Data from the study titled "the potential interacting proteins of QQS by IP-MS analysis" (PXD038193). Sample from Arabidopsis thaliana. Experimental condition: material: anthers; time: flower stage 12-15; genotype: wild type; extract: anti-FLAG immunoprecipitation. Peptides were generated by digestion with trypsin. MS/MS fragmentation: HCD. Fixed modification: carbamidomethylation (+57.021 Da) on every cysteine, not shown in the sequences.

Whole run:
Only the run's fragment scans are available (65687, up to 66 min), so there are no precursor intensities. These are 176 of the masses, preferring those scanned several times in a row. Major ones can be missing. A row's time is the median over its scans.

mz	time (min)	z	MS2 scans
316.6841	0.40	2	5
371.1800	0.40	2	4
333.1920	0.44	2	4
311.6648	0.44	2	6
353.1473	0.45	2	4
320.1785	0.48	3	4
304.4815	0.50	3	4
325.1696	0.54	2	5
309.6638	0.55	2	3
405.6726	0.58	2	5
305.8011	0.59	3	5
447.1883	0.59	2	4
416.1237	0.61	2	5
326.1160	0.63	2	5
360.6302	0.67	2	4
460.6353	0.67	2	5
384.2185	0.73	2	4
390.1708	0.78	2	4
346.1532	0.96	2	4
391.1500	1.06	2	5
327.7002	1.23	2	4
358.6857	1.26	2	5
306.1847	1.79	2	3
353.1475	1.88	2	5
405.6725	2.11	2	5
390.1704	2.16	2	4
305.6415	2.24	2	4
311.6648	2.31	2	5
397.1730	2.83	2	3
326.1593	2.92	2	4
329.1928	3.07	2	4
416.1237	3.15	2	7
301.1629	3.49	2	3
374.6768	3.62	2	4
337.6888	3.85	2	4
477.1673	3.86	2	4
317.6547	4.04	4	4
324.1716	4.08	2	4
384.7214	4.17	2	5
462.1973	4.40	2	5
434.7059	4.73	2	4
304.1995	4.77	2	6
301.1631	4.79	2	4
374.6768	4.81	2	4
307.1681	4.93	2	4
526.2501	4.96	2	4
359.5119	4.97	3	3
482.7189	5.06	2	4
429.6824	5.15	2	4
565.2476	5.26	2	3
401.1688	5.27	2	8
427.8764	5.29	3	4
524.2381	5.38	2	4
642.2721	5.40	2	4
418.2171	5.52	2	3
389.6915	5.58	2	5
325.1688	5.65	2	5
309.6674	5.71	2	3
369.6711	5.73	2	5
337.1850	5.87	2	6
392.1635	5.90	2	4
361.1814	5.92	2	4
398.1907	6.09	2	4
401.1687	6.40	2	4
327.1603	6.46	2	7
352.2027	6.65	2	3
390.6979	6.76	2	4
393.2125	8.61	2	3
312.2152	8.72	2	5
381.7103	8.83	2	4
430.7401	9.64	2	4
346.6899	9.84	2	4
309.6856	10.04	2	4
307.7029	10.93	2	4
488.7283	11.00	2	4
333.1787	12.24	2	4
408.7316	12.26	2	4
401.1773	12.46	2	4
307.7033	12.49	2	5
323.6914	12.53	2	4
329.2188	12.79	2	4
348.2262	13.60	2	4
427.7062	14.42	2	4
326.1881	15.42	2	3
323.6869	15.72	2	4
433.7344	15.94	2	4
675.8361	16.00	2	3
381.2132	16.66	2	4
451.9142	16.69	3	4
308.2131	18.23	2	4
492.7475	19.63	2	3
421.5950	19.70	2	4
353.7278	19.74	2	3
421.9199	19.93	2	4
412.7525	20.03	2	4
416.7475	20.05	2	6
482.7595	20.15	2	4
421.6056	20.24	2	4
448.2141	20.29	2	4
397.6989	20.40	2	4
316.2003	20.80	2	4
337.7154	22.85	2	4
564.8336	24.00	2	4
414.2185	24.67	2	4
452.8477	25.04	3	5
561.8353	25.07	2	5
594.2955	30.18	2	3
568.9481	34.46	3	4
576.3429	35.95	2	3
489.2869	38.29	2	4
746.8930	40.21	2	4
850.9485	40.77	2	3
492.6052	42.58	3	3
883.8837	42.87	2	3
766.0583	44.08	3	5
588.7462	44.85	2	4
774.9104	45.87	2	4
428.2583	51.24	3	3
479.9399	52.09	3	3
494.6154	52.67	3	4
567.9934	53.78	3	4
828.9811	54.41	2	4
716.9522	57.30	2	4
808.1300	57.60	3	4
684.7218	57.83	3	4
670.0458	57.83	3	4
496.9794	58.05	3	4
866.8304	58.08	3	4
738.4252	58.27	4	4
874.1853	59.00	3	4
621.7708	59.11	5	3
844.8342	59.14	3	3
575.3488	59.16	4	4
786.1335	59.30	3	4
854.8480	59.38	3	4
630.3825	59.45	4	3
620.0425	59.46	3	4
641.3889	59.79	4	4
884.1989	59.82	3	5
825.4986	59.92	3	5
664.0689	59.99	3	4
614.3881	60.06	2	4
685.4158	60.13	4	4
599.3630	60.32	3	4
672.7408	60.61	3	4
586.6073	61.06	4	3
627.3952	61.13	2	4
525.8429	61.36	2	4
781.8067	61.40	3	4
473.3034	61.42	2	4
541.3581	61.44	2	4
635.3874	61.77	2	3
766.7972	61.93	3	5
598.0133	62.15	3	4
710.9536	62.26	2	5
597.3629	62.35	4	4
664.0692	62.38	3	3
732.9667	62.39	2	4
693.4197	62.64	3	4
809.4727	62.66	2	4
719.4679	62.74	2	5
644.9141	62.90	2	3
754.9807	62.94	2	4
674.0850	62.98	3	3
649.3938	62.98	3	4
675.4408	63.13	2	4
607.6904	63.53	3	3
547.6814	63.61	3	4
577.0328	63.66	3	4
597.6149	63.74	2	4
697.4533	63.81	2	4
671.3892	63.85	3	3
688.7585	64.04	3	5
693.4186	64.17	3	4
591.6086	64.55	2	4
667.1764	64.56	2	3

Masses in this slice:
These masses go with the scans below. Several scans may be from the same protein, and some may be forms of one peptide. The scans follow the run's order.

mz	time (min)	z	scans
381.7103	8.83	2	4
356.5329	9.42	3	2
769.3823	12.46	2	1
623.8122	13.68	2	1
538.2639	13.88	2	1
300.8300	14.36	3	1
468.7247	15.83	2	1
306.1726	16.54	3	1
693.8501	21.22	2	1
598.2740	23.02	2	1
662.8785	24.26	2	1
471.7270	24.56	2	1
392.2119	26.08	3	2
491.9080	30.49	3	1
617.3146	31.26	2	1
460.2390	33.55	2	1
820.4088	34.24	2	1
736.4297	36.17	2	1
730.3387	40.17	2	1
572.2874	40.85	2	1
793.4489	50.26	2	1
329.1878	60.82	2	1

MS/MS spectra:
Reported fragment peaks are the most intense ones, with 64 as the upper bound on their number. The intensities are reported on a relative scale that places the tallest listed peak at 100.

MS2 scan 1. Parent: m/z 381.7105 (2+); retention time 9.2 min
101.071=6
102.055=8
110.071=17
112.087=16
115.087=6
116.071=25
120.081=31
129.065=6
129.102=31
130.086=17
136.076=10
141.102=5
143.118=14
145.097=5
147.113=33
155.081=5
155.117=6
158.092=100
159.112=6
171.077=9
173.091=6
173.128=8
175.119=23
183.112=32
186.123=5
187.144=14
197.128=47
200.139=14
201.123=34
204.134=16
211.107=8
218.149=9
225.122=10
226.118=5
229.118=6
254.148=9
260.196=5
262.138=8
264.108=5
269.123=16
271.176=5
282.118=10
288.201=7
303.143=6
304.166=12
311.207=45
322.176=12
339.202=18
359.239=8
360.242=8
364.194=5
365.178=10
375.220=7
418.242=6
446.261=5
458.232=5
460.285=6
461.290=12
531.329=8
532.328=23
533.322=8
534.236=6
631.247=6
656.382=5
Peptide: unknown

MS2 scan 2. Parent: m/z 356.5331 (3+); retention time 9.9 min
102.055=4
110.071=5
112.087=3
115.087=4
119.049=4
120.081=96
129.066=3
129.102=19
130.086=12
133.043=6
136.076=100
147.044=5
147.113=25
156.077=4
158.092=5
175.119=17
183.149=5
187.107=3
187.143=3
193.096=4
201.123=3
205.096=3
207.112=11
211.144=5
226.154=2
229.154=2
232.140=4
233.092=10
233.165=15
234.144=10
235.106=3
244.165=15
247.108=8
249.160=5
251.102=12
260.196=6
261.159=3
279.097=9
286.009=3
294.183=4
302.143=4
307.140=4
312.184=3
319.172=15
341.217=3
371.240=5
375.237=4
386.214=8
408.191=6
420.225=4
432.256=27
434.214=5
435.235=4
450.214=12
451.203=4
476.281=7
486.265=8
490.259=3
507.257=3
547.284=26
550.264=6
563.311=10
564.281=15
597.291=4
Peptide: QEAEIRPPK
P(correct): 90%
Protein: Cell cycle control crn (Crooked neck) protein-like (Q8GTX9)
Labelled peaks:
102.055=4 <imm(E)>
110.071=5 <n/a>
112.087=3 <imm(R-NH3)>
115.087=4 <n/a>
119.049=4 <n/a>
120.081=96 <n/a>
129.066=3 <n/a>
129.102=19 <y1-H2O>
130.086=12 <y1-NH3>
133.043=6 <n/a>
136.076=100 <n/a>
147.044=5 <n/a>
147.113=25 <y1>
156.077=4 <n/a>
158.092=5 <n/a>
175.119=17 <n/a>
183.149=5 <n/a>
187.107=3 <n/a>
187.143=3 <n/a>
193.096=4 <n/a>
201.123=3 <n/a>
205.096=3 <n/a>
207.112=11 <n/a>
211.144=5 <n/a>
226.154=2 <y2-H2O>
229.154=2 <n/a>
232.140=4 <n/a>
233.092=10 <n/a>
233.165=15 <n/a>
234.144=10 <n/a>
235.106=3 <n/a>
244.165=15 <y2>
247.108=8 <n/a>
249.160=5 <y4²⁺>
251.102=12 <n/a>
260.196=6 <n/a>
261.159=3 <n/a>
279.097=9 <n/a>
286.009=3 <n/a>
294.183=4 <n/a>
302.143=4 <n/a>
307.140=4 <n/a>
312.184=3 <n/a>
319.172=15 <n/a>
341.217=3 <y3>
371.240=5 <n/a>
375.237=4 <n/a>
386.214=8 <n/a>
408.191=6 <n/a>
420.225=4 <n/a>
432.256=27 <n/a>
434.214=5 <n/a>
435.235=4 <n/a>
450.214=12 <n/a>
451.203=4 <n/a>
476.281=7 <n/a>
486.265=8 <n/a>
490.259=3 <n/a>
507.257=3 <n/a>
547.284=26 <n/a>
550.264=6 <n/a>
563.311=10 <n/a>
564.281=15 <n/a>
597.291=4 <n/a>

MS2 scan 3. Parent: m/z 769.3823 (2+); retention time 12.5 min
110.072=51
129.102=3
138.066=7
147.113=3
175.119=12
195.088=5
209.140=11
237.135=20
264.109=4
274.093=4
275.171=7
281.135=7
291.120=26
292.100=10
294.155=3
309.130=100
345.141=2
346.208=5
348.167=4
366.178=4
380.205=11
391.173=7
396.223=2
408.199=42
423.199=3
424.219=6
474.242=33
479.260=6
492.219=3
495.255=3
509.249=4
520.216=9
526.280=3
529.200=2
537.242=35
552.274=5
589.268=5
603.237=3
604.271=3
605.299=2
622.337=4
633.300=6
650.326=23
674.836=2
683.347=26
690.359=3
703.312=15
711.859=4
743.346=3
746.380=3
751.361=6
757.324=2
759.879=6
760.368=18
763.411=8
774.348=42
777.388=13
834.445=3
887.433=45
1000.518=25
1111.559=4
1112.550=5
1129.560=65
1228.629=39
Peptide: no peptide assigned

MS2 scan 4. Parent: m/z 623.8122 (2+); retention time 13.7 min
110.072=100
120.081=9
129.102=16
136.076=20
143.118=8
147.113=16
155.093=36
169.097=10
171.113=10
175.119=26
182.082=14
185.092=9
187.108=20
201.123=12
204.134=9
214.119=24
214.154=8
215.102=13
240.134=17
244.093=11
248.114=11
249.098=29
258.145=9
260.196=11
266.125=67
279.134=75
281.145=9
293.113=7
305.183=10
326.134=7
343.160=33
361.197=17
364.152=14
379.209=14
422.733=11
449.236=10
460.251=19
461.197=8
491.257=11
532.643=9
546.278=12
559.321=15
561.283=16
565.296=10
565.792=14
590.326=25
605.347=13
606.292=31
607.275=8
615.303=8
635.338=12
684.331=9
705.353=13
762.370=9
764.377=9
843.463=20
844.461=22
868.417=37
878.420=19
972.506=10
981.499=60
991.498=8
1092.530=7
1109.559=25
Peptide: HQIYDVTQSR
P(correct): 99%
Protein: Membrane steroid-binding protein 1 (MSBP1, Q9XFM6)
Labelled peaks:
110.072=100 <imm(H)>
120.081=9 <n/a>
129.102=16 <n/a>
136.076=20 <imm(Y)>
143.118=8 <n/a>
147.113=16 <n/a>
155.093=36 <n/a>
169.097=10 <n/a>
171.113=10 <n/a>
175.119=26 <y1>
182.082=14 <n/a>
185.092=9 <n/a>
187.108=20 <internal DV-CO>
201.123=12 <internal VT>
204.134=9 <n/a>
214.119=24 <n/a>
214.154=8 <n/a>
215.102=13 <internal DV>
240.134=17 <n/a>
244.093=11 <n/a>
248.114=11 <b2-H2O>
249.098=29 <b2-NH3>
258.145=9 <n/a>
260.196=11 <n/a>
266.125=67 <b2>
279.134=75 <n/a>
281.145=9 <n/a>
293.113=7 <n/a>
305.183=10 <n/a>
326.134=7 <n/a>
343.160=33 <n/a>
361.197=17 <b3-H2O>
364.152=14 <n/a>
379.209=14 <b3>
422.733=11 <n/a>
449.236=10 <n/a>
460.251=19 <n/a>
461.197=8 <n/a>
491.257=11 <y4>
532.643=9 <n/a>
546.278=12 <y9-H2O²⁺>
559.321=15 <n/a>
561.283=16 <n/a>
565.296=10 <n/a>
565.792=14 <n/a>
590.326=25 <y5>
605.347=13 <n/a>
606.292=31 <n/a>
607.275=8 <n/a>
615.303=8 <precursor-NH3²⁺>
635.338=12 <n/a>
684.331=9 <n/a>
705.353=13 <y6>
762.370=9 <n/a>
764.377=9 <n/a>
843.463=20 <n/a>
844.461=22 <n/a>
868.417=37 <y7>
878.420=19 <n/a>
972.506=10 <n/a>
981.499=60 <y8>
991.498=8 <n/a>
1092.530=7 <y9-NH3>
1109.559=25 <y9>

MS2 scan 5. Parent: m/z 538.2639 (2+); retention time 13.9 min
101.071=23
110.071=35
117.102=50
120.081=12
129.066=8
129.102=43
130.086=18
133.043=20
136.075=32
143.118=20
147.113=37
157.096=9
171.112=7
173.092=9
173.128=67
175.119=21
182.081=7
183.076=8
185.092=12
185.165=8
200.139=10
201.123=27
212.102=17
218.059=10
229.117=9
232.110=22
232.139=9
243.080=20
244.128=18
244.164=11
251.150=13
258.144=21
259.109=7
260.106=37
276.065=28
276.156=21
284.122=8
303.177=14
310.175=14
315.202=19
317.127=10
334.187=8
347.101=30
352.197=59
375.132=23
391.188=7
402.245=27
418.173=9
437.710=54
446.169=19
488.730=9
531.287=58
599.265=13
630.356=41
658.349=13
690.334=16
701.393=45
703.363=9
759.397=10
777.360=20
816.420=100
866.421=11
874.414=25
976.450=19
Peptide: VCDAVEVAGR
P(correct): 99%
Protein: Protein EARLY-RESPONSIVE TO DEHYDRATION 7, chloroplastic (ERD7, O48832) (or a close relative)
Labelled peaks:
101.071=23 <n/a>
110.071=35 <n/a>
117.102=50 <n/a>
120.081=12 <n/a>
129.066=8 <n/a>
129.102=43 <n/a>
130.086=18 <n/a>
133.043=20 <imm(C(cam))>
136.075=32 <n/a>
143.118=20 <n/a>
147.113=37 <n/a>
157.096=9 <n/a>
171.112=7 <n/a>
173.092=9 <n/a>
173.128=67 <n/a>
175.119=21 <y1>
182.081=7 <n/a>
183.076=8 <n/a>
185.092=12 <n/a>
185.165=8 <n/a>
200.139=10 <n/a>
201.123=27 <n/a>
212.102=17 <n/a>
218.059=10 <n/a>
229.117=9 <n/a>
232.110=22 <a2>
232.139=9 <y2>
243.080=20 <n/a>
244.128=18 <n/a>
244.164=11 <n/a>
251.150=13 <n/a>
258.144=21 <n/a>
259.109=7 <n/a>
260.106=37 <b2>
276.065=28 <n/a>
276.156=21 <n/a>
284.122=8 <n/a>
303.177=14 <y3>
310.175=14 <n/a>
315.202=19 <n/a>
317.127=10 <n/a>
334.187=8 <n/a>
347.101=30 <internal CDA>
352.197=59 <n/a>
375.132=23 <b3>
391.188=7 <n/a>
402.245=27 <y4>
418.173=9 <a4>
437.710=54 <n/a>
446.169=19 <b4>
488.730=9 <y9²⁺>
531.287=58 <y5>
599.265=13 <n/a>
630.356=41 <y6>
658.349=13 <n/a>
690.334=16 <n/a>
701.393=45 <y7>
703.363=9 <n/a>
759.397=10 <n/a>
777.360=20 <n/a>
816.420=100 <y8>
866.421=11 <n/a>
874.414=25 <n/a>
976.450=19 <y9>

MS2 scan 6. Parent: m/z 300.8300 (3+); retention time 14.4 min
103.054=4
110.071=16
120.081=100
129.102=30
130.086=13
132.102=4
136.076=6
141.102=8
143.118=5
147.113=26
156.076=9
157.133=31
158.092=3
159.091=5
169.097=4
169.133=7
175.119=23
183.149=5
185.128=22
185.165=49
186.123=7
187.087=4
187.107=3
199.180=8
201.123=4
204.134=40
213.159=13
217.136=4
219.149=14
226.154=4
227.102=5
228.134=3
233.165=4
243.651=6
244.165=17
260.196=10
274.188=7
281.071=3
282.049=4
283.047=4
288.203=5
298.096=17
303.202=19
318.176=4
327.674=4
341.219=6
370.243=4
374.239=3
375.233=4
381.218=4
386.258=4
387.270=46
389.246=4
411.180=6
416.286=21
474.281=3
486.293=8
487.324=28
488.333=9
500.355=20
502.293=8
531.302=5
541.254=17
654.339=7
Peptide: FVLCHPK
P(correct): 98%
Protein: Cell cycle control crn (Crooked neck) protein-like (Q8GTX9)
Labelled peaks:
103.054=4 <n/a>
110.071=16 <imm(H)>
120.081=100 <imm(F)>
129.102=30 <y1-H2O>
130.086=13 <y1-NH3>
132.102=4 <n/a>
136.076=6 <n/a>
141.102=8 <n/a>
143.118=5 <n/a>
147.113=26 <y1>
156.076=9 <n/a>
157.133=31 <n/a>
158.092=3 <n/a>
159.091=5 <n/a>
169.097=4 <n/a>
169.133=7 <n/a>
175.119=23 <n/a>
183.149=5 <n/a>
185.128=22 <n/a>
185.165=49 <n/a>
186.123=7 <n/a>
187.087=4 <n/a>
187.107=3 <n/a>
199.180=8 <n/a>
201.123=4 <n/a>
204.134=40 <n/a>
213.159=13 <n/a>
217.136=4 <n/a>
219.149=14 <a2>
226.154=4 <y2-H2O>
227.102=5 <n/a>
228.134=3 <n/a>
233.165=4 <n/a>
243.651=6 <n/a>
244.165=17 <y2>
260.196=10 <n/a>
274.188=7 <n/a>
281.071=3 <n/a>
282.049=4 <n/a>
283.047=4 <n/a>
288.203=5 <n/a>
298.096=17 <n/a>
303.202=19 <n/a>
318.176=4 <n/a>
327.674=4 <y5²⁺>
341.219=6 <n/a>
370.243=4 <n/a>
374.239=3 <n/a>
375.233=4 <n/a>
381.218=4 <n/a>
386.258=4 <n/a>
387.270=46 <n/a>
389.246=4 <n/a>
411.180=6 <internal LCH>
416.286=21 <n/a>
474.281=3 <n/a>
486.293=8 <n/a>
487.324=28 <n/a>
488.333=9 <n/a>
500.355=20 <n/a>
502.293=8 <n/a>
531.302=5 <n/a>
541.254=17 <y4>
654.339=7 <y5>

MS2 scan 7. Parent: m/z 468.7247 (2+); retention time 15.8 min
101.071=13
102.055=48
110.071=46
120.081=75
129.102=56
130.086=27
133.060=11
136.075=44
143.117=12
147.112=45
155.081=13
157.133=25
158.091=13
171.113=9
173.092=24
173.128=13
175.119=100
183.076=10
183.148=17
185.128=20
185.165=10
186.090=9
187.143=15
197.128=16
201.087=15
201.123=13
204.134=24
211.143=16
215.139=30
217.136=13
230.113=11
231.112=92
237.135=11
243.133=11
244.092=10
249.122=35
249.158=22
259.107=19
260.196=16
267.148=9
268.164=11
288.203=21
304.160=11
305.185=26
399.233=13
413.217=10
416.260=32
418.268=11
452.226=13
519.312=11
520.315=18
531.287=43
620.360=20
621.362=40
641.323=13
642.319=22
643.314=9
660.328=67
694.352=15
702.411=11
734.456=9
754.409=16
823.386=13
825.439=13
Peptide: EFEDQIR
P(correct): 95%
Protein: Cell cycle control crn (Crooked neck) protein-like (Q8GTX9)
Labelled peaks:
101.071=13 <imm(Q)>
102.055=48 <a1>
110.071=46 <n/a>
120.081=75 <imm(F)>
129.102=56 <n/a>
130.086=27 <n/a>
133.060=11 <n/a>
136.075=44 <n/a>
143.117=12 <n/a>
147.112=45 <n/a>
155.081=13 <n/a>
157.133=25 <n/a>
158.091=13 <y1-NH3>
171.113=9 <n/a>
173.092=24 <n/a>
173.128=13 <n/a>
175.119=100 <y1>
183.076=10 <n/a>
183.148=17 <n/a>
185.128=20 <n/a>
185.165=10 <n/a>
186.090=9 <n/a>
187.143=15 <n/a>
197.128=16 <n/a>
201.087=15 <n/a>
201.123=13 <n/a>
204.134=24 <n/a>
211.143=16 <n/a>
215.139=30 <n/a>
217.136=13 <n/a>
230.113=11 <n/a>
231.112=92 <n/a>
237.135=11 <n/a>
243.133=11 <n/a>
244.092=10 <n/a>
249.122=35 <a2>
249.158=22 <n/a>
259.107=19 <b2-H2O>
260.196=16 <n/a>
267.148=9 <n/a>
268.164=11 <n/a>
288.203=21 <y2>
304.160=11 <n/a>
305.185=26 <n/a>
399.233=13 <y3-NH3>
413.217=10 <n/a>
416.260=32 <y3>
418.268=11 <n/a>
452.226=13 <n/a>
519.312=11 <n/a>
520.315=18 <n/a>
531.287=43 <y4>
620.360=20 <n/a>
621.362=40 <n/a>
641.323=13 <n/a>
642.319=22 <y5-H2O>
643.314=9 <n/a>
660.328=67 <y5>
694.352=15 <n/a>
702.411=11 <n/a>
734.456=9 <n/a>
754.409=16 <n/a>
823.386=13 <n/a>
825.439=13 <n/a>

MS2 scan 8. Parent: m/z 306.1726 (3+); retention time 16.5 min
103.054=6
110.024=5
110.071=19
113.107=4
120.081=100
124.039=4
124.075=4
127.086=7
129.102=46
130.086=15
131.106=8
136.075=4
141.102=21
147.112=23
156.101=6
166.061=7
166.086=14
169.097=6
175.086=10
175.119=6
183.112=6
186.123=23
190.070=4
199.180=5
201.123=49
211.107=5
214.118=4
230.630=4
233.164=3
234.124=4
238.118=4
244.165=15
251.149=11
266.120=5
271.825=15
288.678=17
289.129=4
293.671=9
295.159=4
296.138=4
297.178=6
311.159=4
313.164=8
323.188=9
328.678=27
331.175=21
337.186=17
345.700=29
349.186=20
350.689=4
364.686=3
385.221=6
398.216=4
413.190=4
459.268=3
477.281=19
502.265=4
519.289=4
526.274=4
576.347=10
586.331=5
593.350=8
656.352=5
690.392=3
Peptide: FIHQFPK
P(correct): 99%
Protein: DExH-box ATP-dependent RNA helicase DExH12 (BRR2A, Q9SYP1)
Labelled peaks:
103.054=6 <n/a>
110.024=5 <n/a>
110.071=19 <imm(H)>
113.107=4 <n/a>
120.081=100 <imm(F)>
124.039=4 <n/a>
124.075=4 <n/a>
127.086=7 <n/a>
129.102=46 <y1-H2O>
130.086=15 <y1-NH3>
131.106=8 <n/a>
136.075=4 <n/a>
141.102=21 <n/a>
147.112=23 <y1>
156.101=6 <n/a>
166.061=7 <n/a>
166.086=14 <n/a>
169.097=6 <n/a>
175.086=10 <n/a>
175.119=6 <n/a>
183.112=6 <n/a>
186.123=23 <n/a>
190.070=4 <n/a>
199.180=5 <n/a>
201.123=49 <n/a>
211.107=5 <n/a>
214.118=4 <n/a>
230.630=4 <n/a>
233.164=3 <a2>
234.124=4 <n/a>
238.118=4 <n/a>
244.165=15 <y2>
251.149=11 <n/a>
266.120=5 <n/a>
271.825=15 <n/a>
288.678=17 <n/a>
289.129=4 <n/a>
293.671=9 <n/a>
295.159=4 <n/a>
296.138=4 <n/a>
297.178=6 <n/a>
311.159=4 <n/a>
313.164=8 <n/a>
323.188=9 <n/a>
328.678=27 <y5²⁺>
331.175=21 <n/a>
337.186=17 <n/a>
345.700=29 <n/a>
349.186=20 <n/a>
350.689=4 <n/a>
364.686=3 <n/a>
385.221=6 <y6²⁺>
398.216=4 <b3>
413.190=4 <internal HQF>
459.268=3 <n/a>
477.281=19 <n/a>
502.265=4 <y4-NH3>
519.289=4 <y4>
526.274=4 <b4>
576.347=10 <n/a>
586.331=5 <n/a>
593.350=8 <n/a>
656.352=5 <y5>
690.392=3 <n/a>

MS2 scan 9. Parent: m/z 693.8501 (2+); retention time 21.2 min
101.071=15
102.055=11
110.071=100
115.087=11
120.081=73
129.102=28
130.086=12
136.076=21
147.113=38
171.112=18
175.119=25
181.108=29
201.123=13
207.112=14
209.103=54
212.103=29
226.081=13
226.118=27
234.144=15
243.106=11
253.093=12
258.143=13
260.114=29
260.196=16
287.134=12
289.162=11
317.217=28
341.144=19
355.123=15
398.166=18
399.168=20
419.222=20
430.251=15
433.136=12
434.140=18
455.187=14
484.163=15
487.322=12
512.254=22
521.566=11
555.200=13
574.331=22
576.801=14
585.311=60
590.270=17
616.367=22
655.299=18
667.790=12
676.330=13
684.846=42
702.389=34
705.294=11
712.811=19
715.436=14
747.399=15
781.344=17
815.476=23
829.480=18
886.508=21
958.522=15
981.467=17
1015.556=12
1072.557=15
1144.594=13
Peptide: QNEEAIQSVVNR
P(correct): 99%
Protein: rRNA biogenesis protein RRP5 (RRP5, F4J8K6)
Labelled peaks:
101.071=15 <a1>
102.055=11 <imm(E)>
110.071=100 <n/a>
115.087=11 <n/a>
120.081=73 <n/a>
129.102=28 <n/a>
130.086=12 <n/a>
136.076=21 <n/a>
147.113=38 <n/a>
171.112=18 <n/a>
175.119=25 <y1>
181.108=29 <n/a>
201.123=13 <n/a>
207.112=14 <n/a>
209.103=54 <n/a>
212.103=29 <n/a>
226.081=13 <b2-NH3>
226.118=27 <n/a>
234.144=15 <n/a>
243.106=11 <b2>
253.093=12 <n/a>
258.143=13 <n/a>
260.114=29 <n/a>
260.196=16 <n/a>
287.134=12 <n/a>
289.162=11 <y2>
317.217=28 <n/a>
341.144=19 <n/a>
355.123=15 <b3-NH3>
398.166=18 <n/a>
399.168=20 <n/a>
419.222=20 <n/a>
430.251=15 <n/a>
433.136=12 <n/a>
434.140=18 <n/a>
455.187=14 <n/a>
484.163=15 <b4-NH3>
487.322=12 <n/a>
512.254=22 <n/a>
521.566=11 <n/a>
555.200=13 <b5-NH3>
574.331=22 <y5>
576.801=14 <n/a>
585.311=60 <n/a>
590.270=17 <n/a>
616.367=22 <n/a>
655.299=18 <n/a>
667.790=12 <n/a>
676.330=13 <n/a>
684.846=42 <precursor-H2O²⁺>
702.389=34 <y6>
705.294=11 <n/a>
712.811=19 <n/a>
715.436=14 <n/a>
747.399=15 <n/a>
781.344=17 <n/a>
815.476=23 <y7>
829.480=18 <n/a>
886.508=21 <y8>
958.522=15 <n/a>
981.467=17 <b9-H2O>
1015.556=12 <y9>
1072.557=15 <n/a>
1144.594=13 <y10>

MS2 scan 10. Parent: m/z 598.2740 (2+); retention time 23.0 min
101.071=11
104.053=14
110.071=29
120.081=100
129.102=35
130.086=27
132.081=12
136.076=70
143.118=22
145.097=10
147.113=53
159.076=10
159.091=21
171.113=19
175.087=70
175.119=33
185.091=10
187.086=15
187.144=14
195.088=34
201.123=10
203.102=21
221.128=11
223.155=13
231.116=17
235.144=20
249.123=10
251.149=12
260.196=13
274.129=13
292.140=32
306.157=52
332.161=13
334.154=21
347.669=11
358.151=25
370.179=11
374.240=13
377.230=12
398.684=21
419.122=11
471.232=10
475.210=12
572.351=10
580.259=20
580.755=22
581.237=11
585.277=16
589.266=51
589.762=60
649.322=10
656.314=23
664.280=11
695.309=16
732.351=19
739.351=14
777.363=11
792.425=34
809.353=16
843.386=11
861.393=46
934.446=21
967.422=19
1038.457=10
Peptide: FWENDEGGIK at M+1
P(correct): 99%
Protein: DENN domain and WD repeat-containing protein SCD1 (SCD1, Q8RXA7)
Labelled peaks:
101.071=11 <n/a>
104.053=14 <n/a>
110.071=29 <n/a>
120.081=100 <imm(F)>
129.102=35 <y1-H2O>
130.086=27 <y1-NH3>
132.081=12 <n/a>
136.076=70 <n/a>
143.118=22 <n/a>
145.097=10 <n/a>
147.113=53 <y1>
159.076=10 <n/a>
159.091=21 <imm(W)>
171.113=19 <n/a>
175.087=70 <n/a>
175.119=33 <n/a>
185.091=10 <n/a>
187.086=15 <n/a>
187.144=14 <n/a>
195.088=34 <n/a>
201.123=10 <n/a>
203.102=21 <n/a>
221.128=11 <n/a>
223.155=13 <n/a>
231.116=17 <n/a>
235.144=20 <n/a>
249.123=10 <n/a>
251.149=12 <n/a>
260.196=13 <y2>
274.129=13 <n/a>
292.140=32 <n/a>
306.157=52 <a2>
332.161=13 <n/a>
334.154=21 <b2>
347.669=11 <n/a>
358.151=25 <n/a>
370.179=11 <n/a>
374.240=13 <y4>
377.230=12 <n/a>
398.684=21 <n/a>
419.122=11 <n/a>
471.232=10 <n/a>
475.210=12 <n/a>
572.351=10 <n/a>
580.259=20 <n/a>
580.755=22 <n/a>
581.237=11 <n/a>
585.277=16 <n/a>
589.266=51 <precursor-NH3²⁺>
589.762=60 <n/a>
649.322=10 <n/a>
656.314=23 <n/a>
664.280=11 <n/a>
695.309=16 <n/a>
732.351=19 <y7>
739.351=14 <n/a>
777.363=11 <n/a>
792.425=34 <n/a>
809.353=16 <n/a>
843.386=11 <y8-H2O>
861.393=46 <y8>
934.446=21 <n/a>
967.422=19 <n/a>
1038.457=10 <n/a>

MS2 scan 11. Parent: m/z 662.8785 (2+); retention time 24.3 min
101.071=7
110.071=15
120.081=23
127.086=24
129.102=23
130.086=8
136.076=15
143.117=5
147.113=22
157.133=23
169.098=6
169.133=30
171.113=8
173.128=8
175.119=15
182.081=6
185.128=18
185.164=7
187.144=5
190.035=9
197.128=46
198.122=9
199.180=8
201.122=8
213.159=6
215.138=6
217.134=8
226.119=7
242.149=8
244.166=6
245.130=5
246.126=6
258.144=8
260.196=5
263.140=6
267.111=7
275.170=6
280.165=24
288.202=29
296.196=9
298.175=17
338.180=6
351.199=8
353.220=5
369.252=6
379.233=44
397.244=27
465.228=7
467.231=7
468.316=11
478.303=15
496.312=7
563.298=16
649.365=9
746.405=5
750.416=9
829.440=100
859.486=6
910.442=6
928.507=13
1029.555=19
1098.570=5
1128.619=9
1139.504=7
Peptide: VPVTVPAPVSSSGK
P(correct): 90%
Protein: Calcyclin-binding protein (At1g30070, F4I4Q9)
Labelled peaks:
101.071=7 <n/a>
110.071=15 <n/a>
120.081=23 <n/a>
127.086=24 <n/a>
129.102=23 <y1-H2O>
130.086=8 <y1-NH3>
136.076=15 <n/a>
143.117=5 <n/a>
147.113=22 <y1>
157.133=23 <n/a>
169.098=6 <internal PA>
169.133=30 <a2>
171.113=8 <n/a>
173.128=8 <internal VT-CO>
175.119=15 <n/a>
182.081=6 <n/a>
185.128=18 <n/a>
185.164=7 <n/a>
187.144=5 <n/a>
190.035=9 <n/a>
197.128=46 <b2>
198.122=9 <n/a>
199.180=8 <n/a>
201.122=8 <internal VT>
213.159=6 <n/a>
215.138=6 <n/a>
217.134=8 <n/a>
226.119=7 <n/a>
242.149=8 <n/a>
244.166=6 <n/a>
245.130=5 <n/a>
246.126=6 <n/a>
258.144=8 <n/a>
260.196=5 <n/a>
263.140=6 <n/a>
267.111=7 <n/a>
275.170=6 <n/a>
280.165=24 <internal PVT-H2O>
288.202=29 <n/a>
296.196=9 <b3>
298.175=17 <internal PVT>
338.180=6 <n/a>
351.199=8 <n/a>
353.220=5 <n/a>
369.252=6 <n/a>
379.233=44 <b4-H2O>
397.244=27 <b4>
465.228=7 <y5>
467.231=7 <n/a>
468.316=11 <a5>
478.303=15 <b5-H2O>
496.312=7 <b5>
563.298=16 <n/a>
649.365=9 <n/a>
746.405=5 <n/a>
750.416=9 <n/a>
829.440=100 <y9>
859.486=6 <n/a>
910.442=6 <n/a>
928.507=13 <y10>
1029.555=19 <y11>
1098.570=5 <n/a>
1128.619=9 <y12>
1139.504=7 <n/a>

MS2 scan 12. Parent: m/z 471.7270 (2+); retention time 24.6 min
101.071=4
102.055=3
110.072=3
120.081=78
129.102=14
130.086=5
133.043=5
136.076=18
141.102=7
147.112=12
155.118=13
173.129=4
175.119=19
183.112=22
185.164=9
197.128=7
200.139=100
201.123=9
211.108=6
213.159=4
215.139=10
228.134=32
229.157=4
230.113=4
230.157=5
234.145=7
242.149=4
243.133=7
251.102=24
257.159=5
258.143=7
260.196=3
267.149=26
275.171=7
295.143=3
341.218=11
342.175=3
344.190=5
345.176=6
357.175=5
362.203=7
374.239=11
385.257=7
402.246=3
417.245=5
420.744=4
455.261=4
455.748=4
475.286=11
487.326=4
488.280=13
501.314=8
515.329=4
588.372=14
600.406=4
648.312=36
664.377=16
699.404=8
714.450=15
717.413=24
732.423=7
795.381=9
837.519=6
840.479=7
Peptide: FFCAIER
P(correct): 99%
Protein: Nicotinate phosphoribosyltransferase 1 (NAPRT1, Q8RWM2)
Labelled peaks:
101.071=4 <n/a>
102.055=3 <imm(E)>
110.072=3 <n/a>
120.081=78 <imm(F)>
129.102=14 <n/a>
130.086=5 <n/a>
133.043=5 <imm(C(cam))>
136.076=18 <n/a>
141.102=7 <n/a>
147.112=12 <n/a>
155.118=13 <n/a>
173.129=4 <n/a>
175.119=19 <y1>
183.112=22 <n/a>
185.164=9 <n/a>
197.128=7 <n/a>
200.139=100 <n/a>
201.123=9 <n/a>
211.108=6 <n/a>
213.159=4 <n/a>
215.139=10 <n/a>
228.134=32 <n/a>
229.157=4 <n/a>
230.113=4 <n/a>
230.157=5 <n/a>
234.145=7 <n/a>
242.149=4 <n/a>
243.133=7 <n/a>
251.102=24 <n/a>
257.159=5 <n/a>
258.143=7 <n/a>
260.196=3 <n/a>
267.149=26 <a2>
275.171=7 <n/a>
295.143=3 <b2>
341.218=11 <n/a>
342.175=3 <n/a>
344.190=5 <n/a>
345.176=6 <n/a>
357.175=5 <n/a>
362.203=7 <n/a>
374.239=11 <n/a>
385.257=7 <n/a>
402.246=3 <n/a>
417.245=5 <y3>
420.744=4 <n/a>
455.261=4 <n/a>
455.748=4 <n/a>
475.286=11 <n/a>
487.326=4 <n/a>
488.280=13 <y4>
501.314=8 <n/a>
515.329=4 <n/a>
588.372=14 <n/a>
600.406=4 <n/a>
648.312=36 <y5>
664.377=16 <n/a>
699.404=8 <n/a>
714.450=15 <n/a>
717.413=24 <n/a>
732.423=7 <n/a>
795.381=9 <y6>
837.519=6 <n/a>
840.479=7 <n/a>

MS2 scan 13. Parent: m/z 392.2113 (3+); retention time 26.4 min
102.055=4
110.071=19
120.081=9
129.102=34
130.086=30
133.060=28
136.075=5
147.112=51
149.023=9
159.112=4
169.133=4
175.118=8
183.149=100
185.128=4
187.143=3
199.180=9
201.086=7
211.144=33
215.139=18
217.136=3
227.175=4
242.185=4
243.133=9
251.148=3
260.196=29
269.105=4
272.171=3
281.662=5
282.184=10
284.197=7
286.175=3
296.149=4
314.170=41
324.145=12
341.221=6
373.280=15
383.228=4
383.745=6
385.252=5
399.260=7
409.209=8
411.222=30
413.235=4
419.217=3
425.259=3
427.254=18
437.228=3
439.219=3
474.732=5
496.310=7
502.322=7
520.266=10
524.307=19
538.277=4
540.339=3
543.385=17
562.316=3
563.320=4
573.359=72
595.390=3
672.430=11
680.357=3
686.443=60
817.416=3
Peptide: LLMHLQYEK
P(correct): 90%
Protein: DExH-box ATP-dependent RNA helicase DExH12 (BRR2A, Q9SYP1)
Labelled peaks:
102.055=4 <imm(E)>
110.071=19 <imm(H)>
120.081=9 <n/a>
129.102=34 <y1-H2O>
130.086=30 <y1-NH3>
133.060=28 <n/a>
136.075=5 <imm(Y)>
147.112=51 <y1>
149.023=9 <n/a>
159.112=4 <n/a>
169.133=4 <n/a>
175.118=8 <n/a>
183.149=100 <n/a>
185.128=4 <n/a>
187.143=3 <n/a>
199.180=9 <a2>
201.086=7 <n/a>
211.144=33 <n/a>
215.139=18 <n/a>
217.136=3 <n/a>
227.175=4 <b2>
242.185=4 <n/a>
243.133=9 <n/a>
251.148=3 <n/a>
260.196=29 <n/a>
269.105=4 <n/a>
272.171=3 <n/a>
281.662=5 <n/a>
282.184=10 <n/a>
284.197=7 <n/a>
286.175=3 <n/a>
296.149=4 <n/a>
314.170=41 <n/a>
324.145=12 <n/a>
341.221=6 <n/a>
373.280=15 <n/a>
383.228=4 <n/a>
383.745=6 <n/a>
385.252=5 <n/a>
399.260=7 <n/a>
409.209=8 <y6²⁺>
411.222=30 <n/a>
413.235=4 <n/a>
419.217=3 <n/a>
425.259=3 <n/a>
427.254=18 <n/a>
437.228=3 <n/a>
439.219=3 <y3>
474.732=5 <y7²⁺>
496.310=7 <n/a>
502.322=7 <n/a>
520.266=10 <n/a>
524.307=19 <n/a>
538.277=4 <n/a>
540.339=3 <n/a>
543.385=17 <n/a>
562.316=3 <n/a>
563.320=4 <n/a>
573.359=72 <n/a>
595.390=3 <n/a>
672.430=11 <n/a>
680.357=3 <y5>
686.443=60 <n/a>
817.416=3 <y6>

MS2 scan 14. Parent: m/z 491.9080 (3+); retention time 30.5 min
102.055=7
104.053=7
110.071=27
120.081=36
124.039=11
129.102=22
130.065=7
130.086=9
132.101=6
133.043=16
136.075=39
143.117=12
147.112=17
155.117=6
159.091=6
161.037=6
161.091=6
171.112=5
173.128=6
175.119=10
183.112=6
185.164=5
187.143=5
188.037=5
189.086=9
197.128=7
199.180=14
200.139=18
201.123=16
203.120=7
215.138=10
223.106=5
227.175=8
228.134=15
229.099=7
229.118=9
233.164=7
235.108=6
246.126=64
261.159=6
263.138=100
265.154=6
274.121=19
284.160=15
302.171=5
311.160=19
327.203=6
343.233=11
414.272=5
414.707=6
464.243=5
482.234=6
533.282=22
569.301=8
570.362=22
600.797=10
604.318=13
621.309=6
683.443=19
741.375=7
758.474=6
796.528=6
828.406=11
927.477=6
Peptide: CICLVSHAPNFR
P(correct): 99%
Protein: DENN domain and WD repeat-containing protein SCD1 (SCD1, Q8RXA7)
Labelled peaks:
102.055=7 <n/a>
104.053=7 <n/a>
110.071=27 <imm(H)>
120.081=36 <imm(F)>
124.039=11 <n/a>
129.102=22 <n/a>
130.065=7 <n/a>
130.086=9 <n/a>
132.101=6 <n/a>
133.043=16 <a1>
136.075=39 <n/a>
143.117=12 <n/a>
147.112=17 <n/a>
155.117=6 <n/a>
159.091=6 <n/a>
161.037=6 <n/a>
161.091=6 <n/a>
171.112=5 <n/a>
173.128=6 <n/a>
175.119=10 <y1>
183.112=6 <n/a>
185.164=5 <n/a>
187.143=5 <n/a>
188.037=5 <n/a>
189.086=9 <n/a>
197.128=7 <n/a>
199.180=14 <n/a>
200.139=18 <n/a>
201.123=16 <n/a>
203.120=7 <n/a>
215.138=10 <n/a>
223.106=5 <n/a>
227.175=8 <n/a>
228.134=15 <n/a>
229.099=7 <n/a>
229.118=9 <n/a>
233.164=7 <n/a>
235.108=6 <n/a>
246.126=64 <a2>
261.159=6 <n/a>
263.138=100 <n/a>
265.154=6 <n/a>
274.121=19 <b2>
284.160=15 <n/a>
302.171=5 <n/a>
311.160=19 <n/a>
327.203=6 <n/a>
343.233=11 <n/a>
414.272=5 <n/a>
414.707=6 <y7²⁺>
464.243=5 <y8²⁺>
482.234=6 <n/a>
533.282=22 <y4>
569.301=8 <n/a>
570.362=22 <n/a>
600.797=10 <y10²⁺>
604.318=13 <y5>
621.309=6 <n/a>
683.443=19 <n/a>
741.375=7 <y6>
758.474=6 <n/a>
796.528=6 <n/a>
828.406=11 <y7>
927.477=6 <y8>
Likely interfering peptide: TSILGVAPVK, 2+, precursor 492.81. Ions: y1 at 147.112; b2 at 189.086; b3 at 302.171; y3 at 343.233; y4 at 414.272; y6 at 570.362; y7 at 683.443; y8 at 796.528

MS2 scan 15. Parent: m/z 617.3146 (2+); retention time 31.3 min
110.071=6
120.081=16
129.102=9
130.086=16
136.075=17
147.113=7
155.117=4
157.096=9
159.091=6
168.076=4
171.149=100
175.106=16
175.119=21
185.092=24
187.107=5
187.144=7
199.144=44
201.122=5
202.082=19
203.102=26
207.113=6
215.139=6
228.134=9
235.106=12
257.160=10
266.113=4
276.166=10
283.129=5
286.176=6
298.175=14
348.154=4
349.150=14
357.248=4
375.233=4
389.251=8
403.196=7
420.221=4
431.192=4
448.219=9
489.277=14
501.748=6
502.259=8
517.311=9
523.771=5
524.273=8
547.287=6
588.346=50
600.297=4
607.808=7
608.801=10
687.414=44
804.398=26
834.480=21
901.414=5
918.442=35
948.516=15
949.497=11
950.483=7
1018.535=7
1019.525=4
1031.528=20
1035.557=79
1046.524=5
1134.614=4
Peptide: TTLNWENVTR
P(correct): 99%
Protein: BTB/POZ domain-containing protein At5g41330 (At5g41330, Q9FN67)
Labelled peaks:
110.071=6 <n/a>
120.081=16 <n/a>
129.102=9 <n/a>
130.086=16 <n/a>
136.075=17 <n/a>
147.113=7 <n/a>
155.117=4 <n/a>
157.096=9 <n/a>
159.091=6 <imm(W)>
168.076=4 <n/a>
171.149=100 <n/a>
175.106=16 <a2>
175.119=21 <y1>
185.092=24 <b2-H2O>
187.107=5 <n/a>
187.144=7 <n/a>
199.144=44 <n/a>
201.122=5 <n/a>
202.082=19 <n/a>
203.102=26 <b2>
207.113=6 <n/a>
215.139=6 <n/a>
228.134=9 <n/a>
235.106=12 <n/a>
257.160=10 <n/a>
266.113=4 <n/a>
276.166=10 <y2>
283.129=5 <n/a>
286.176=6 <n/a>
298.175=14 <b3-H2O>
348.154=4 <n/a>
349.150=14 <n/a>
357.248=4 <n/a>
375.233=4 <y3>
389.251=8 <n/a>
403.196=7 <n/a>
420.221=4 <n/a>
431.192=4 <n/a>
448.219=9 <n/a>
489.277=14 <y4>
501.748=6 <n/a>
502.259=8 <n/a>
517.311=9 <n/a>
523.771=5 <n/a>
524.273=8 <n/a>
547.287=6 <n/a>
588.346=50 <n/a>
600.297=4 <n/a>
607.808=7 <n/a>
608.801=10 <precursor-NH3²⁺>
687.414=44 <n/a>
804.398=26 <y6>
834.480=21 <n/a>
901.414=5 <y7-NH3>
918.442=35 <y7>
948.516=15 <n/a>
949.497=11 <n/a>
950.483=7 <n/a>
1018.535=7 <n/a>
1019.525=4 <n/a>
1031.528=20 <y8>
1035.557=79 <n/a>
1046.524=5 <n/a>
1134.614=4 <n/a>

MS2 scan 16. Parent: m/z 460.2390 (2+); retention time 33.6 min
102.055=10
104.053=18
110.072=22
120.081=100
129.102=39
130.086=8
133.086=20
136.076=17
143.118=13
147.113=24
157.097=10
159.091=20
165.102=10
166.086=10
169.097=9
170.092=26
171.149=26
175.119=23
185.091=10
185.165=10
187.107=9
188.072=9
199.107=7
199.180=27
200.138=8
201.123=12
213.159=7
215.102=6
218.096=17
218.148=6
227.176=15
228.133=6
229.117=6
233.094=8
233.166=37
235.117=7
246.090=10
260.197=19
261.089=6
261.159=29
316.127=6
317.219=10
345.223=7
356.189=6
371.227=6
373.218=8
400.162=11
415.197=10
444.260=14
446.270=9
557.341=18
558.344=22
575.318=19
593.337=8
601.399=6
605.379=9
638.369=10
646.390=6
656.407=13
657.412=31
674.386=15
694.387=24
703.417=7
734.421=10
Peptide: NMVWEIK
P(correct): 90%
Protein: BTB/POZ domain-containing protein At5g41330 (At5g41330, Q9FN67)
Labelled peaks:
102.055=10 <imm(E)>
104.053=18 <imm(M)>
110.072=22 <n/a>
120.081=100 <n/a>
129.102=39 <y1-H2O>
130.086=8 <y1-NH3>
133.086=20 <n/a>
136.076=17 <n/a>
143.118=13 <n/a>
147.113=24 <y1>
157.097=10 <n/a>
159.091=20 <imm(W)>
165.102=10 <n/a>
166.086=10 <n/a>
169.097=9 <n/a>
170.092=26 <n/a>
171.149=26 <n/a>
175.119=23 <n/a>
185.091=10 <n/a>
185.165=10 <n/a>
187.107=9 <n/a>
188.072=9 <n/a>
199.107=7 <n/a>
199.180=27 <n/a>
200.138=8 <n/a>
201.123=12 <n/a>
213.159=7 <n/a>
215.102=6 <n/a>
218.096=17 <a2>
218.148=6 <n/a>
227.176=15 <n/a>
228.133=6 <n/a>
229.117=6 <n/a>
233.094=8 <n/a>
233.166=37 <n/a>
235.117=7 <n/a>
246.090=10 <b2>
260.197=19 <y2>
261.089=6 <n/a>
261.159=29 <n/a>
316.127=6 <n/a>
317.219=10 <n/a>
345.223=7 <n/a>
356.189=6 <n/a>
371.227=6 <y3-H2O>
373.218=8 <n/a>
400.162=11 <n/a>
415.197=10 <n/a>
444.260=14 <n/a>
446.270=9 <n/a>
557.341=18 <n/a>
558.344=22 <n/a>
575.318=19 <y4>
593.337=8 <n/a>
601.399=6 <n/a>
605.379=9 <n/a>
638.369=10 <n/a>
646.390=6 <n/a>
656.407=13 <n/a>
657.412=31 <n/a>
674.386=15 <y5>
694.387=24 <n/a>
703.417=7 <n/a>
734.421=10 <n/a>

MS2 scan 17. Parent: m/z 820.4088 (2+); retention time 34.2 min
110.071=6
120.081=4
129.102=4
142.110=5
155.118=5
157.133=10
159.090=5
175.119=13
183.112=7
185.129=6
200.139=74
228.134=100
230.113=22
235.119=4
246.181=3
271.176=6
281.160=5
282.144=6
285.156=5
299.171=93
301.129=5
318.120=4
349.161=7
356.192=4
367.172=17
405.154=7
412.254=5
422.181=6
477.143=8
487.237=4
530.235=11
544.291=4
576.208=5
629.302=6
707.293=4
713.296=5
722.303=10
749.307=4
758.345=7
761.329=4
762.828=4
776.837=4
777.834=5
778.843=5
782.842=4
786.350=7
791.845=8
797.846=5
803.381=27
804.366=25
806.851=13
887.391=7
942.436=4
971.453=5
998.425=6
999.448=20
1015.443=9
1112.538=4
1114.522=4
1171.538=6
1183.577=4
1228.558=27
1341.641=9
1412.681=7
Peptide: NIAIGGVQEEVYHPN
P(correct): 99%
Protein: Aquaporin TIP1-2 (TIP1-2, Q41963)
Labelled peaks:
110.071=6 <imm(H)>
120.081=4 <n/a>
129.102=4 <n/a>
142.110=5 <n/a>
155.118=5 <n/a>
157.133=10 <internal IA-CO>
159.090=5 <n/a>
175.119=13 <n/a>
183.112=7 <n/a>
185.129=6 <internal IA>
200.139=74 <a2>
228.134=100 <b2>
230.113=22 <y2>
235.119=4 <internal HP>
246.181=3 <n/a>
271.176=6 <a3>
281.160=5 <b3-H2O>
282.144=6 <b3-NH3>
285.156=5 <internal GVQ>
299.171=93 <b3>
301.129=5 <internal YH>
318.120=4 <n/a>
349.161=7 <y3-H2O>
356.192=4 <n/a>
367.172=17 <y3>
405.154=7 <n/a>
412.254=5 <b4>
422.181=6 <n/a>
477.143=8 <n/a>
487.237=4 <n/a>
530.235=11 <y4>
544.291=4 <n/a>
576.208=5 <n/a>
629.302=6 <y5>
707.293=4 <n/a>
713.296=5 <n/a>
722.303=10 <n/a>
749.307=4 <n/a>
758.345=7 <y6>
761.329=4 <n/a>
762.828=4 <n/a>
776.837=4 <n/a>
777.834=5 <n/a>
778.843=5 <n/a>
782.842=4 <n/a>
786.350=7 <n/a>
791.845=8 <n/a>
797.846=5 <n/a>
803.381=27 <n/a>
804.366=25 <n/a>
806.851=13 <n/a>
887.391=7 <y7>
942.436=4 <n/a>
971.453=5 <n/a>
998.425=6 <y8-NH3>
999.448=20 <n/a>
1015.443=9 <y8>
1112.538=4 <n/a>
1114.522=4 <y9>
1171.538=6 <y10>
1183.577=4 <n/a>
1228.558=27 <y11>
1341.641=9 <y12>
1412.681=7 <y13>

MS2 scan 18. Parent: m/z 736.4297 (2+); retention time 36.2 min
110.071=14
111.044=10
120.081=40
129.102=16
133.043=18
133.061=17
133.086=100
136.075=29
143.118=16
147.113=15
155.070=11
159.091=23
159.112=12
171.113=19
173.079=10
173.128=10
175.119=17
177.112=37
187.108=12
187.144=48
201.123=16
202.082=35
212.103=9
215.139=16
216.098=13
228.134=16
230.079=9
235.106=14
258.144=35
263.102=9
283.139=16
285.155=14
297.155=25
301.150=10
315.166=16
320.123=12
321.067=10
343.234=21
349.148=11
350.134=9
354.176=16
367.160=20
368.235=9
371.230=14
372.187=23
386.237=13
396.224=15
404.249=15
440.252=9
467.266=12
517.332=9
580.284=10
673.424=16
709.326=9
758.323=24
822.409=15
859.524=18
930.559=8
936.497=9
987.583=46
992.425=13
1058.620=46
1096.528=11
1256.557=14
Peptide: LGGSVAGASVGVITGVK
P(correct): 99%
Protein: Mitochondrial import inner membrane translocase subunit TIM23-2 (TIM23-2, Q38820)
Labelled peaks:
110.071=14 <n/a>
111.044=10 <n/a>
120.081=40 <n/a>
129.102=16 <y1-H2O>
133.043=18 <n/a>
133.061=17 <n/a>
133.086=100 <n/a>
136.075=29 <n/a>
143.118=16 <a2>
147.113=15 <y1>
155.070=11 <n/a>
159.091=23 <n/a>
159.112=12 <n/a>
171.113=19 <b2>
173.079=10 <n/a>
173.128=10 <n/a>
175.119=17 <n/a>
177.112=37 <n/a>
187.108=12 <n/a>
187.144=48 <n/a>
201.123=16 <n/a>
202.082=35 <internal GGS>
212.103=9 <n/a>
215.139=16 <n/a>
216.098=13 <internal GAS>
228.134=16 <b3>
230.079=9 <n/a>
235.106=14 <n/a>
258.144=35 <internal SVA>
263.102=9 <n/a>
283.139=16 <n/a>
285.155=14 <n/a>
297.155=25 <b4-H2O>
301.150=10 <internal GGSV>
315.166=16 <b4>
320.123=12 <n/a>
321.067=10 <n/a>
343.234=21 <n/a>
349.148=11 <n/a>
350.134=9 <n/a>
354.176=16 <n/a>
367.160=20 <n/a>
368.235=9 <n/a>
371.230=14 <internal GVIT>
372.187=23 <n/a>
386.237=13 <y4-H2O>
396.224=15 <b5-H2O>
404.249=15 <y4>
440.252=9 <n/a>
467.266=12 <n/a>
517.332=9 <y5>
580.284=10 <n/a>
673.424=16 <y7>
709.326=9 <n/a>
758.323=24 <n/a>
822.409=15 <n/a>
859.524=18 <y9>
930.559=8 <y10>
936.497=9 <n/a>
987.583=46 <y11>
992.425=13 <n/a>
1058.620=46 <y12>
1096.528=11 <n/a>
1256.557=14 <n/a>

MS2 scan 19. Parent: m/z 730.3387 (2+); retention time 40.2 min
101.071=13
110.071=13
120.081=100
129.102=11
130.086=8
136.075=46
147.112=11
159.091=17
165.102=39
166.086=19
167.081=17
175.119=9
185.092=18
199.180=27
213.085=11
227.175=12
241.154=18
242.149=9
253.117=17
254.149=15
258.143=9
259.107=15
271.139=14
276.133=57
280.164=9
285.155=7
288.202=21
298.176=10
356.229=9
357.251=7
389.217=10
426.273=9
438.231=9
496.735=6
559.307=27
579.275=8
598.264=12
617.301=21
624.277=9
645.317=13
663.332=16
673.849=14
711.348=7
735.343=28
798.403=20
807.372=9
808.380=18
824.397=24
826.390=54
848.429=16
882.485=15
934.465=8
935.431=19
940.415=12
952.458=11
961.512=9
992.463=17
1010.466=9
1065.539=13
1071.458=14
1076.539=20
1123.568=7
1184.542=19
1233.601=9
Peptide: FQLMNDLCYQK
P(correct): 50%
Also possible: FQLMNDICYQK - 50%
I/L variants: identical fragment masses.
Protein: DExH-box ATP-dependent RNA helicase DExH12 (BRR2A, Q9SYP1) (or a close relative)
Labelled peaks for the first candidate:
101.071=13 <imm(Q)>
110.071=13 <n/a>
120.081=100 <imm(F)>
129.102=11 <y1-H2O>
130.086=8 <y1-NH3>
136.075=46 <imm(Y)>
147.112=11 <y1>
159.091=17 <n/a>
165.102=39 <n/a>
166.086=19 <n/a>
167.081=17 <n/a>
175.119=9 <n/a>
185.092=18 <n/a>
199.180=27 <n/a>
213.085=11 <n/a>
227.175=12 <n/a>
241.154=18 <n/a>
242.149=9 <n/a>
253.117=17 <n/a>
254.149=15 <n/a>
258.143=9 <y2-NH3>
259.107=15 <b2-NH3>
271.139=14 <n/a>
276.133=57 <b2>
280.164=9 <n/a>
285.155=7 <n/a>
288.202=21 <n/a>
298.176=10 <n/a>
356.229=9 <n/a>
357.251=7 <n/a>
389.217=10 <b3>
426.273=9 <n/a>
438.231=9 <y3>
496.735=6 <n/a>
559.307=27 <n/a>
579.275=8 <n/a>
598.264=12 <y4>
617.301=21 <n/a>
624.277=9 <n/a>
645.317=13 <n/a>
663.332=16 <n/a>
673.849=14 <n/a>
711.348=7 <y5>
735.343=28 <n/a>
798.403=20 <n/a>
807.372=9 <n/a>
808.380=18 <n/a>
824.397=24 <n/a>
826.390=54 <n/a>
848.429=16 <n/a>
882.485=15 <n/a>
934.465=8 <n/a>
935.431=19 <n/a>
940.415=12 <y7>
952.458=11 <n/a>
961.512=9 <n/a>
992.463=17 <n/a>
1010.466=9 <n/a>
1065.539=13 <n/a>
1071.458=14 <y8>
1076.539=20 <n/a>
1123.568=7 <n/a>
1184.542=19 <y9>
1233.601=9 <n/a>

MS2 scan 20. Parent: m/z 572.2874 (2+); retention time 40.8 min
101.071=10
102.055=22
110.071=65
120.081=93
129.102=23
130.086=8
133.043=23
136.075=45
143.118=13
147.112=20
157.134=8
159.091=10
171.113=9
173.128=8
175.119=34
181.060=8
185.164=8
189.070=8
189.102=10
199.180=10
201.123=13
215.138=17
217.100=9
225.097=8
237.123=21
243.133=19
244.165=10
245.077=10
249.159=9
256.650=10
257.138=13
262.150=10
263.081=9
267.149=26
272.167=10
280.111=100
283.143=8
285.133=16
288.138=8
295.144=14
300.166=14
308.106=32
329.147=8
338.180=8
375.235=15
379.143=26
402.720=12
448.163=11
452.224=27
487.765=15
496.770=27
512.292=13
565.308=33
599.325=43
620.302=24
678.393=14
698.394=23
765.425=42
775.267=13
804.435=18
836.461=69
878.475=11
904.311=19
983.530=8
Peptide: CFASILGGYR
P(correct): 99%
Protein: DENN domain and WD repeat-containing protein SCD1 (SCD1, Q8RXA7)
Labelled peaks:
101.071=10 <n/a>
102.055=22 <n/a>
110.071=65 <n/a>
120.081=93 <imm(F)>
129.102=23 <n/a>
130.086=8 <n/a>
133.043=23 <a1>
136.075=45 <imm(Y)>
143.118=13 <internal LG-CO>
147.112=20 <n/a>
157.134=8 <n/a>
159.091=10 <n/a>
171.113=9 <internal LG>
173.128=8 <internal SI-CO>
175.119=34 <y1>
181.060=8 <n/a>
185.164=8 <n/a>
189.070=8 <n/a>
189.102=10 <n/a>
199.180=10 <n/a>
201.123=13 <internal SI>
215.138=17 <n/a>
217.100=9 <n/a>
225.097=8 <n/a>
237.123=21 <n/a>
243.133=19 <n/a>
244.165=10 <n/a>
245.077=10 <n/a>
249.159=9 <n/a>
256.650=10 <n/a>
257.138=13 <n/a>
262.150=10 <n/a>
263.081=9 <n/a>
267.149=26 <n/a>
272.167=10 <n/a>
280.111=100 <a2>
283.143=8 <n/a>
285.133=16 <n/a>
288.138=8 <n/a>
295.144=14 <n/a>
300.166=14 <n/a>
308.106=32 <b2>
329.147=8 <n/a>
338.180=8 <y2>
375.235=15 <n/a>
379.143=26 <b3>
402.720=12 <n/a>
448.163=11 <b4-H2O>
452.224=27 <y4>
487.765=15 <n/a>
496.770=27 <n/a>
512.292=13 <n/a>
565.308=33 <y5>
599.325=43 <n/a>
620.302=24 <n/a>
678.393=14 <y6>
698.394=23 <n/a>
765.425=42 <y7>
775.267=13 <n/a>
804.435=18 <n/a>
836.461=69 <y8>
878.475=11 <n/a>
904.311=19 <n/a>
983.530=8 <y9>

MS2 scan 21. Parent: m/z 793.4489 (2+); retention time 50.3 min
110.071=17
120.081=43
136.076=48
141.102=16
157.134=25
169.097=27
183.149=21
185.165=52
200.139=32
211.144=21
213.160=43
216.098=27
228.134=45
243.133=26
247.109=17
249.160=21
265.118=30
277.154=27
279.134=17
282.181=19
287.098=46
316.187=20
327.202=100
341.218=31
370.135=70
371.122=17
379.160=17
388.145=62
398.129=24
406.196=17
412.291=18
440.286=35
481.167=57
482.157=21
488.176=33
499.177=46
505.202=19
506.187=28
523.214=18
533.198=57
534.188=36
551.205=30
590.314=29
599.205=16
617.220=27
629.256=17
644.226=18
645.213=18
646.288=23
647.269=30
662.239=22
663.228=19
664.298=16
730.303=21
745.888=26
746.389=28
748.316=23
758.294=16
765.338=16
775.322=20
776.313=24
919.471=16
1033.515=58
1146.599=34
Peptide: VLNLINSEISNLEK
P(correct): 90%
Protein: Calcyclin-binding protein (At1g30070, F4I4Q9)
Labelled peaks:
110.071=17 <n/a>
120.081=43 <n/a>
136.076=48 <n/a>
141.102=16 <n/a>
157.134=25 <n/a>
169.097=27 <n/a>
183.149=21 <n/a>
185.165=52 <a2>
200.139=32 <n/a>
211.144=21 <n/a>
213.160=43 <b2>
216.098=27 <n/a>
228.134=45 <n/a>
243.133=26 <n/a>
247.109=17 <n/a>
249.160=21 <n/a>
265.118=30 <n/a>
277.154=27 <n/a>
279.134=17 <n/a>
282.181=19 <n/a>
287.098=46 <n/a>
316.187=20 <n/a>
327.202=100 <b3>
341.218=31 <n/a>
370.135=70 <n/a>
371.122=17 <n/a>
379.160=17 <n/a>
388.145=62 <n/a>
398.129=24 <n/a>
406.196=17 <n/a>
412.291=18 <a4>
440.286=35 <b4>
481.167=57 <n/a>
482.157=21 <n/a>
488.176=33 <n/a>
499.177=46 <n/a>
505.202=19 <n/a>
506.187=28 <n/a>
523.214=18 <n/a>
533.198=57 <n/a>
534.188=36 <n/a>
551.205=30 <n/a>
590.314=29 <y5>
599.205=16 <n/a>
617.220=27 <n/a>
629.256=17 <n/a>
644.226=18 <n/a>
645.213=18 <n/a>
646.288=23 <n/a>
647.269=30 <n/a>
662.239=22 <n/a>
663.228=19 <n/a>
664.298=16 <n/a>
730.303=21 <n/a>
745.888=26 <n/a>
746.389=28 <n/a>
748.316=23 <n/a>
758.294=16 <n/a>
765.338=16 <n/a>
775.322=20 <n/a>
776.313=24 <n/a>
919.471=16 <y8>
1033.515=58 <y9>
1146.599=34 <y10>

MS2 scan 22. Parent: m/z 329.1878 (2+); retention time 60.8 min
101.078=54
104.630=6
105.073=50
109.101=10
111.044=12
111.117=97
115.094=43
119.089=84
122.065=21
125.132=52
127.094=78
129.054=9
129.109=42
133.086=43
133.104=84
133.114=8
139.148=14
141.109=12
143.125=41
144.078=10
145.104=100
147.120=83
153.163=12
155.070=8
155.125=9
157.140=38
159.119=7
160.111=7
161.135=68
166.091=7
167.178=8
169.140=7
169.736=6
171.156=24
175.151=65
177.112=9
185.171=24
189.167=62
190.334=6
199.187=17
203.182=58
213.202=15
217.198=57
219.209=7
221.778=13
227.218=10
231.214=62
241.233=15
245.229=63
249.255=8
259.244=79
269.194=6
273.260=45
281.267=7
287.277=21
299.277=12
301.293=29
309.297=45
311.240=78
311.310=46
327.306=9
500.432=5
Peptide: no peptide assigned

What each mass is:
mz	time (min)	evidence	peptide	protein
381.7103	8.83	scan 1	unknown	-
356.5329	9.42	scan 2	QEAEIRPPK	Cell cycle control crn (Crooked neck) protein-like (Q8GTX9)
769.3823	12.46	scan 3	unknown	-
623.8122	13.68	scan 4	HQIYDVTQSR	MSBP1
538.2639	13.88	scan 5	VCDAVEVAGR	ERD7 (or a close relative)
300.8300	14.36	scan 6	FVLCHPK	Cell cycle control crn (Crooked neck) protein-like (Q8GTX9)
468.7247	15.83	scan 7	EFEDQIR	Cell cycle control crn (Crooked neck) protein-like (Q8GTX9)
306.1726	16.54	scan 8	FIHQFPK	BRR2A
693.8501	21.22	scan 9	QNEEAIQSVVNR	RRP5
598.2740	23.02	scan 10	FWENDEGGIK at M+1	SCD1
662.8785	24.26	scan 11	VPVTVPAPVSSSGK	Calcyclin-binding protein (F4I4Q9)
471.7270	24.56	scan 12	FFCAIER	NAPRT1
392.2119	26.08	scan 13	LLMHLQYEK	BRR2A
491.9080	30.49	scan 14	CICLVSHAPNFR	SCD1
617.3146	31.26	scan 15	TTLNWENVTR	At5g41330
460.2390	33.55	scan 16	NMVWEIK	At5g41330
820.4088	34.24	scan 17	NIAIGGVQEEVYHPN	TIP1-2
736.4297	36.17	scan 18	LGGSVAGASVGVITGVK	TIM23-2
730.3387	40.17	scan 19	FQLMNDLCYQK (I or L uncertain)	BRR2A (or a close relative)
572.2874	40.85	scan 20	CFASILGGYR	SCD1
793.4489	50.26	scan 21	VLNLINSEISNLEK	Calcyclin-binding protein (F4I4Q9)
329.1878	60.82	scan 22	unknown	-

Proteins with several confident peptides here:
- Scans 2, 6 and 7: 3 peptides of Cell cycle control crn (Crooked neck) protein-like (Q8GTX9). These scans cover residues 53-61, 80-86 and 219-225 of its 705 residues.
- Scans 8, 13 and 19: 3 peptides of DExH-box ATP-dependent RNA helicase DExH12 (BRR2A, Q9SYP1). These scans cover residues 319-327, 725-735 and 1201-1207 of its 2171 residues. 1 of the peptides could also come from a close relative.
- Scans 10, 14 and 20: 3 peptides of DENN domain and WD repeat-containing protein SCD1 (SCD1, Q8RXA7). These scans cover residues 126-137, 376-385 and 1088-1097 of its 1187 residues.
- Scans 11 and 21: 2 peptides of Calcyclin-binding protein (At1g30070, F4I4Q9). These scans cover residues 24-37 and 51-64 of its 229 residues.
- Scans 15 and 16: 2 peptides of BTB/POZ domain-containing protein At5g41330 (At5g41330, Q9FN67). These scans cover residues 196-205 and 301-307 of its 458 residues.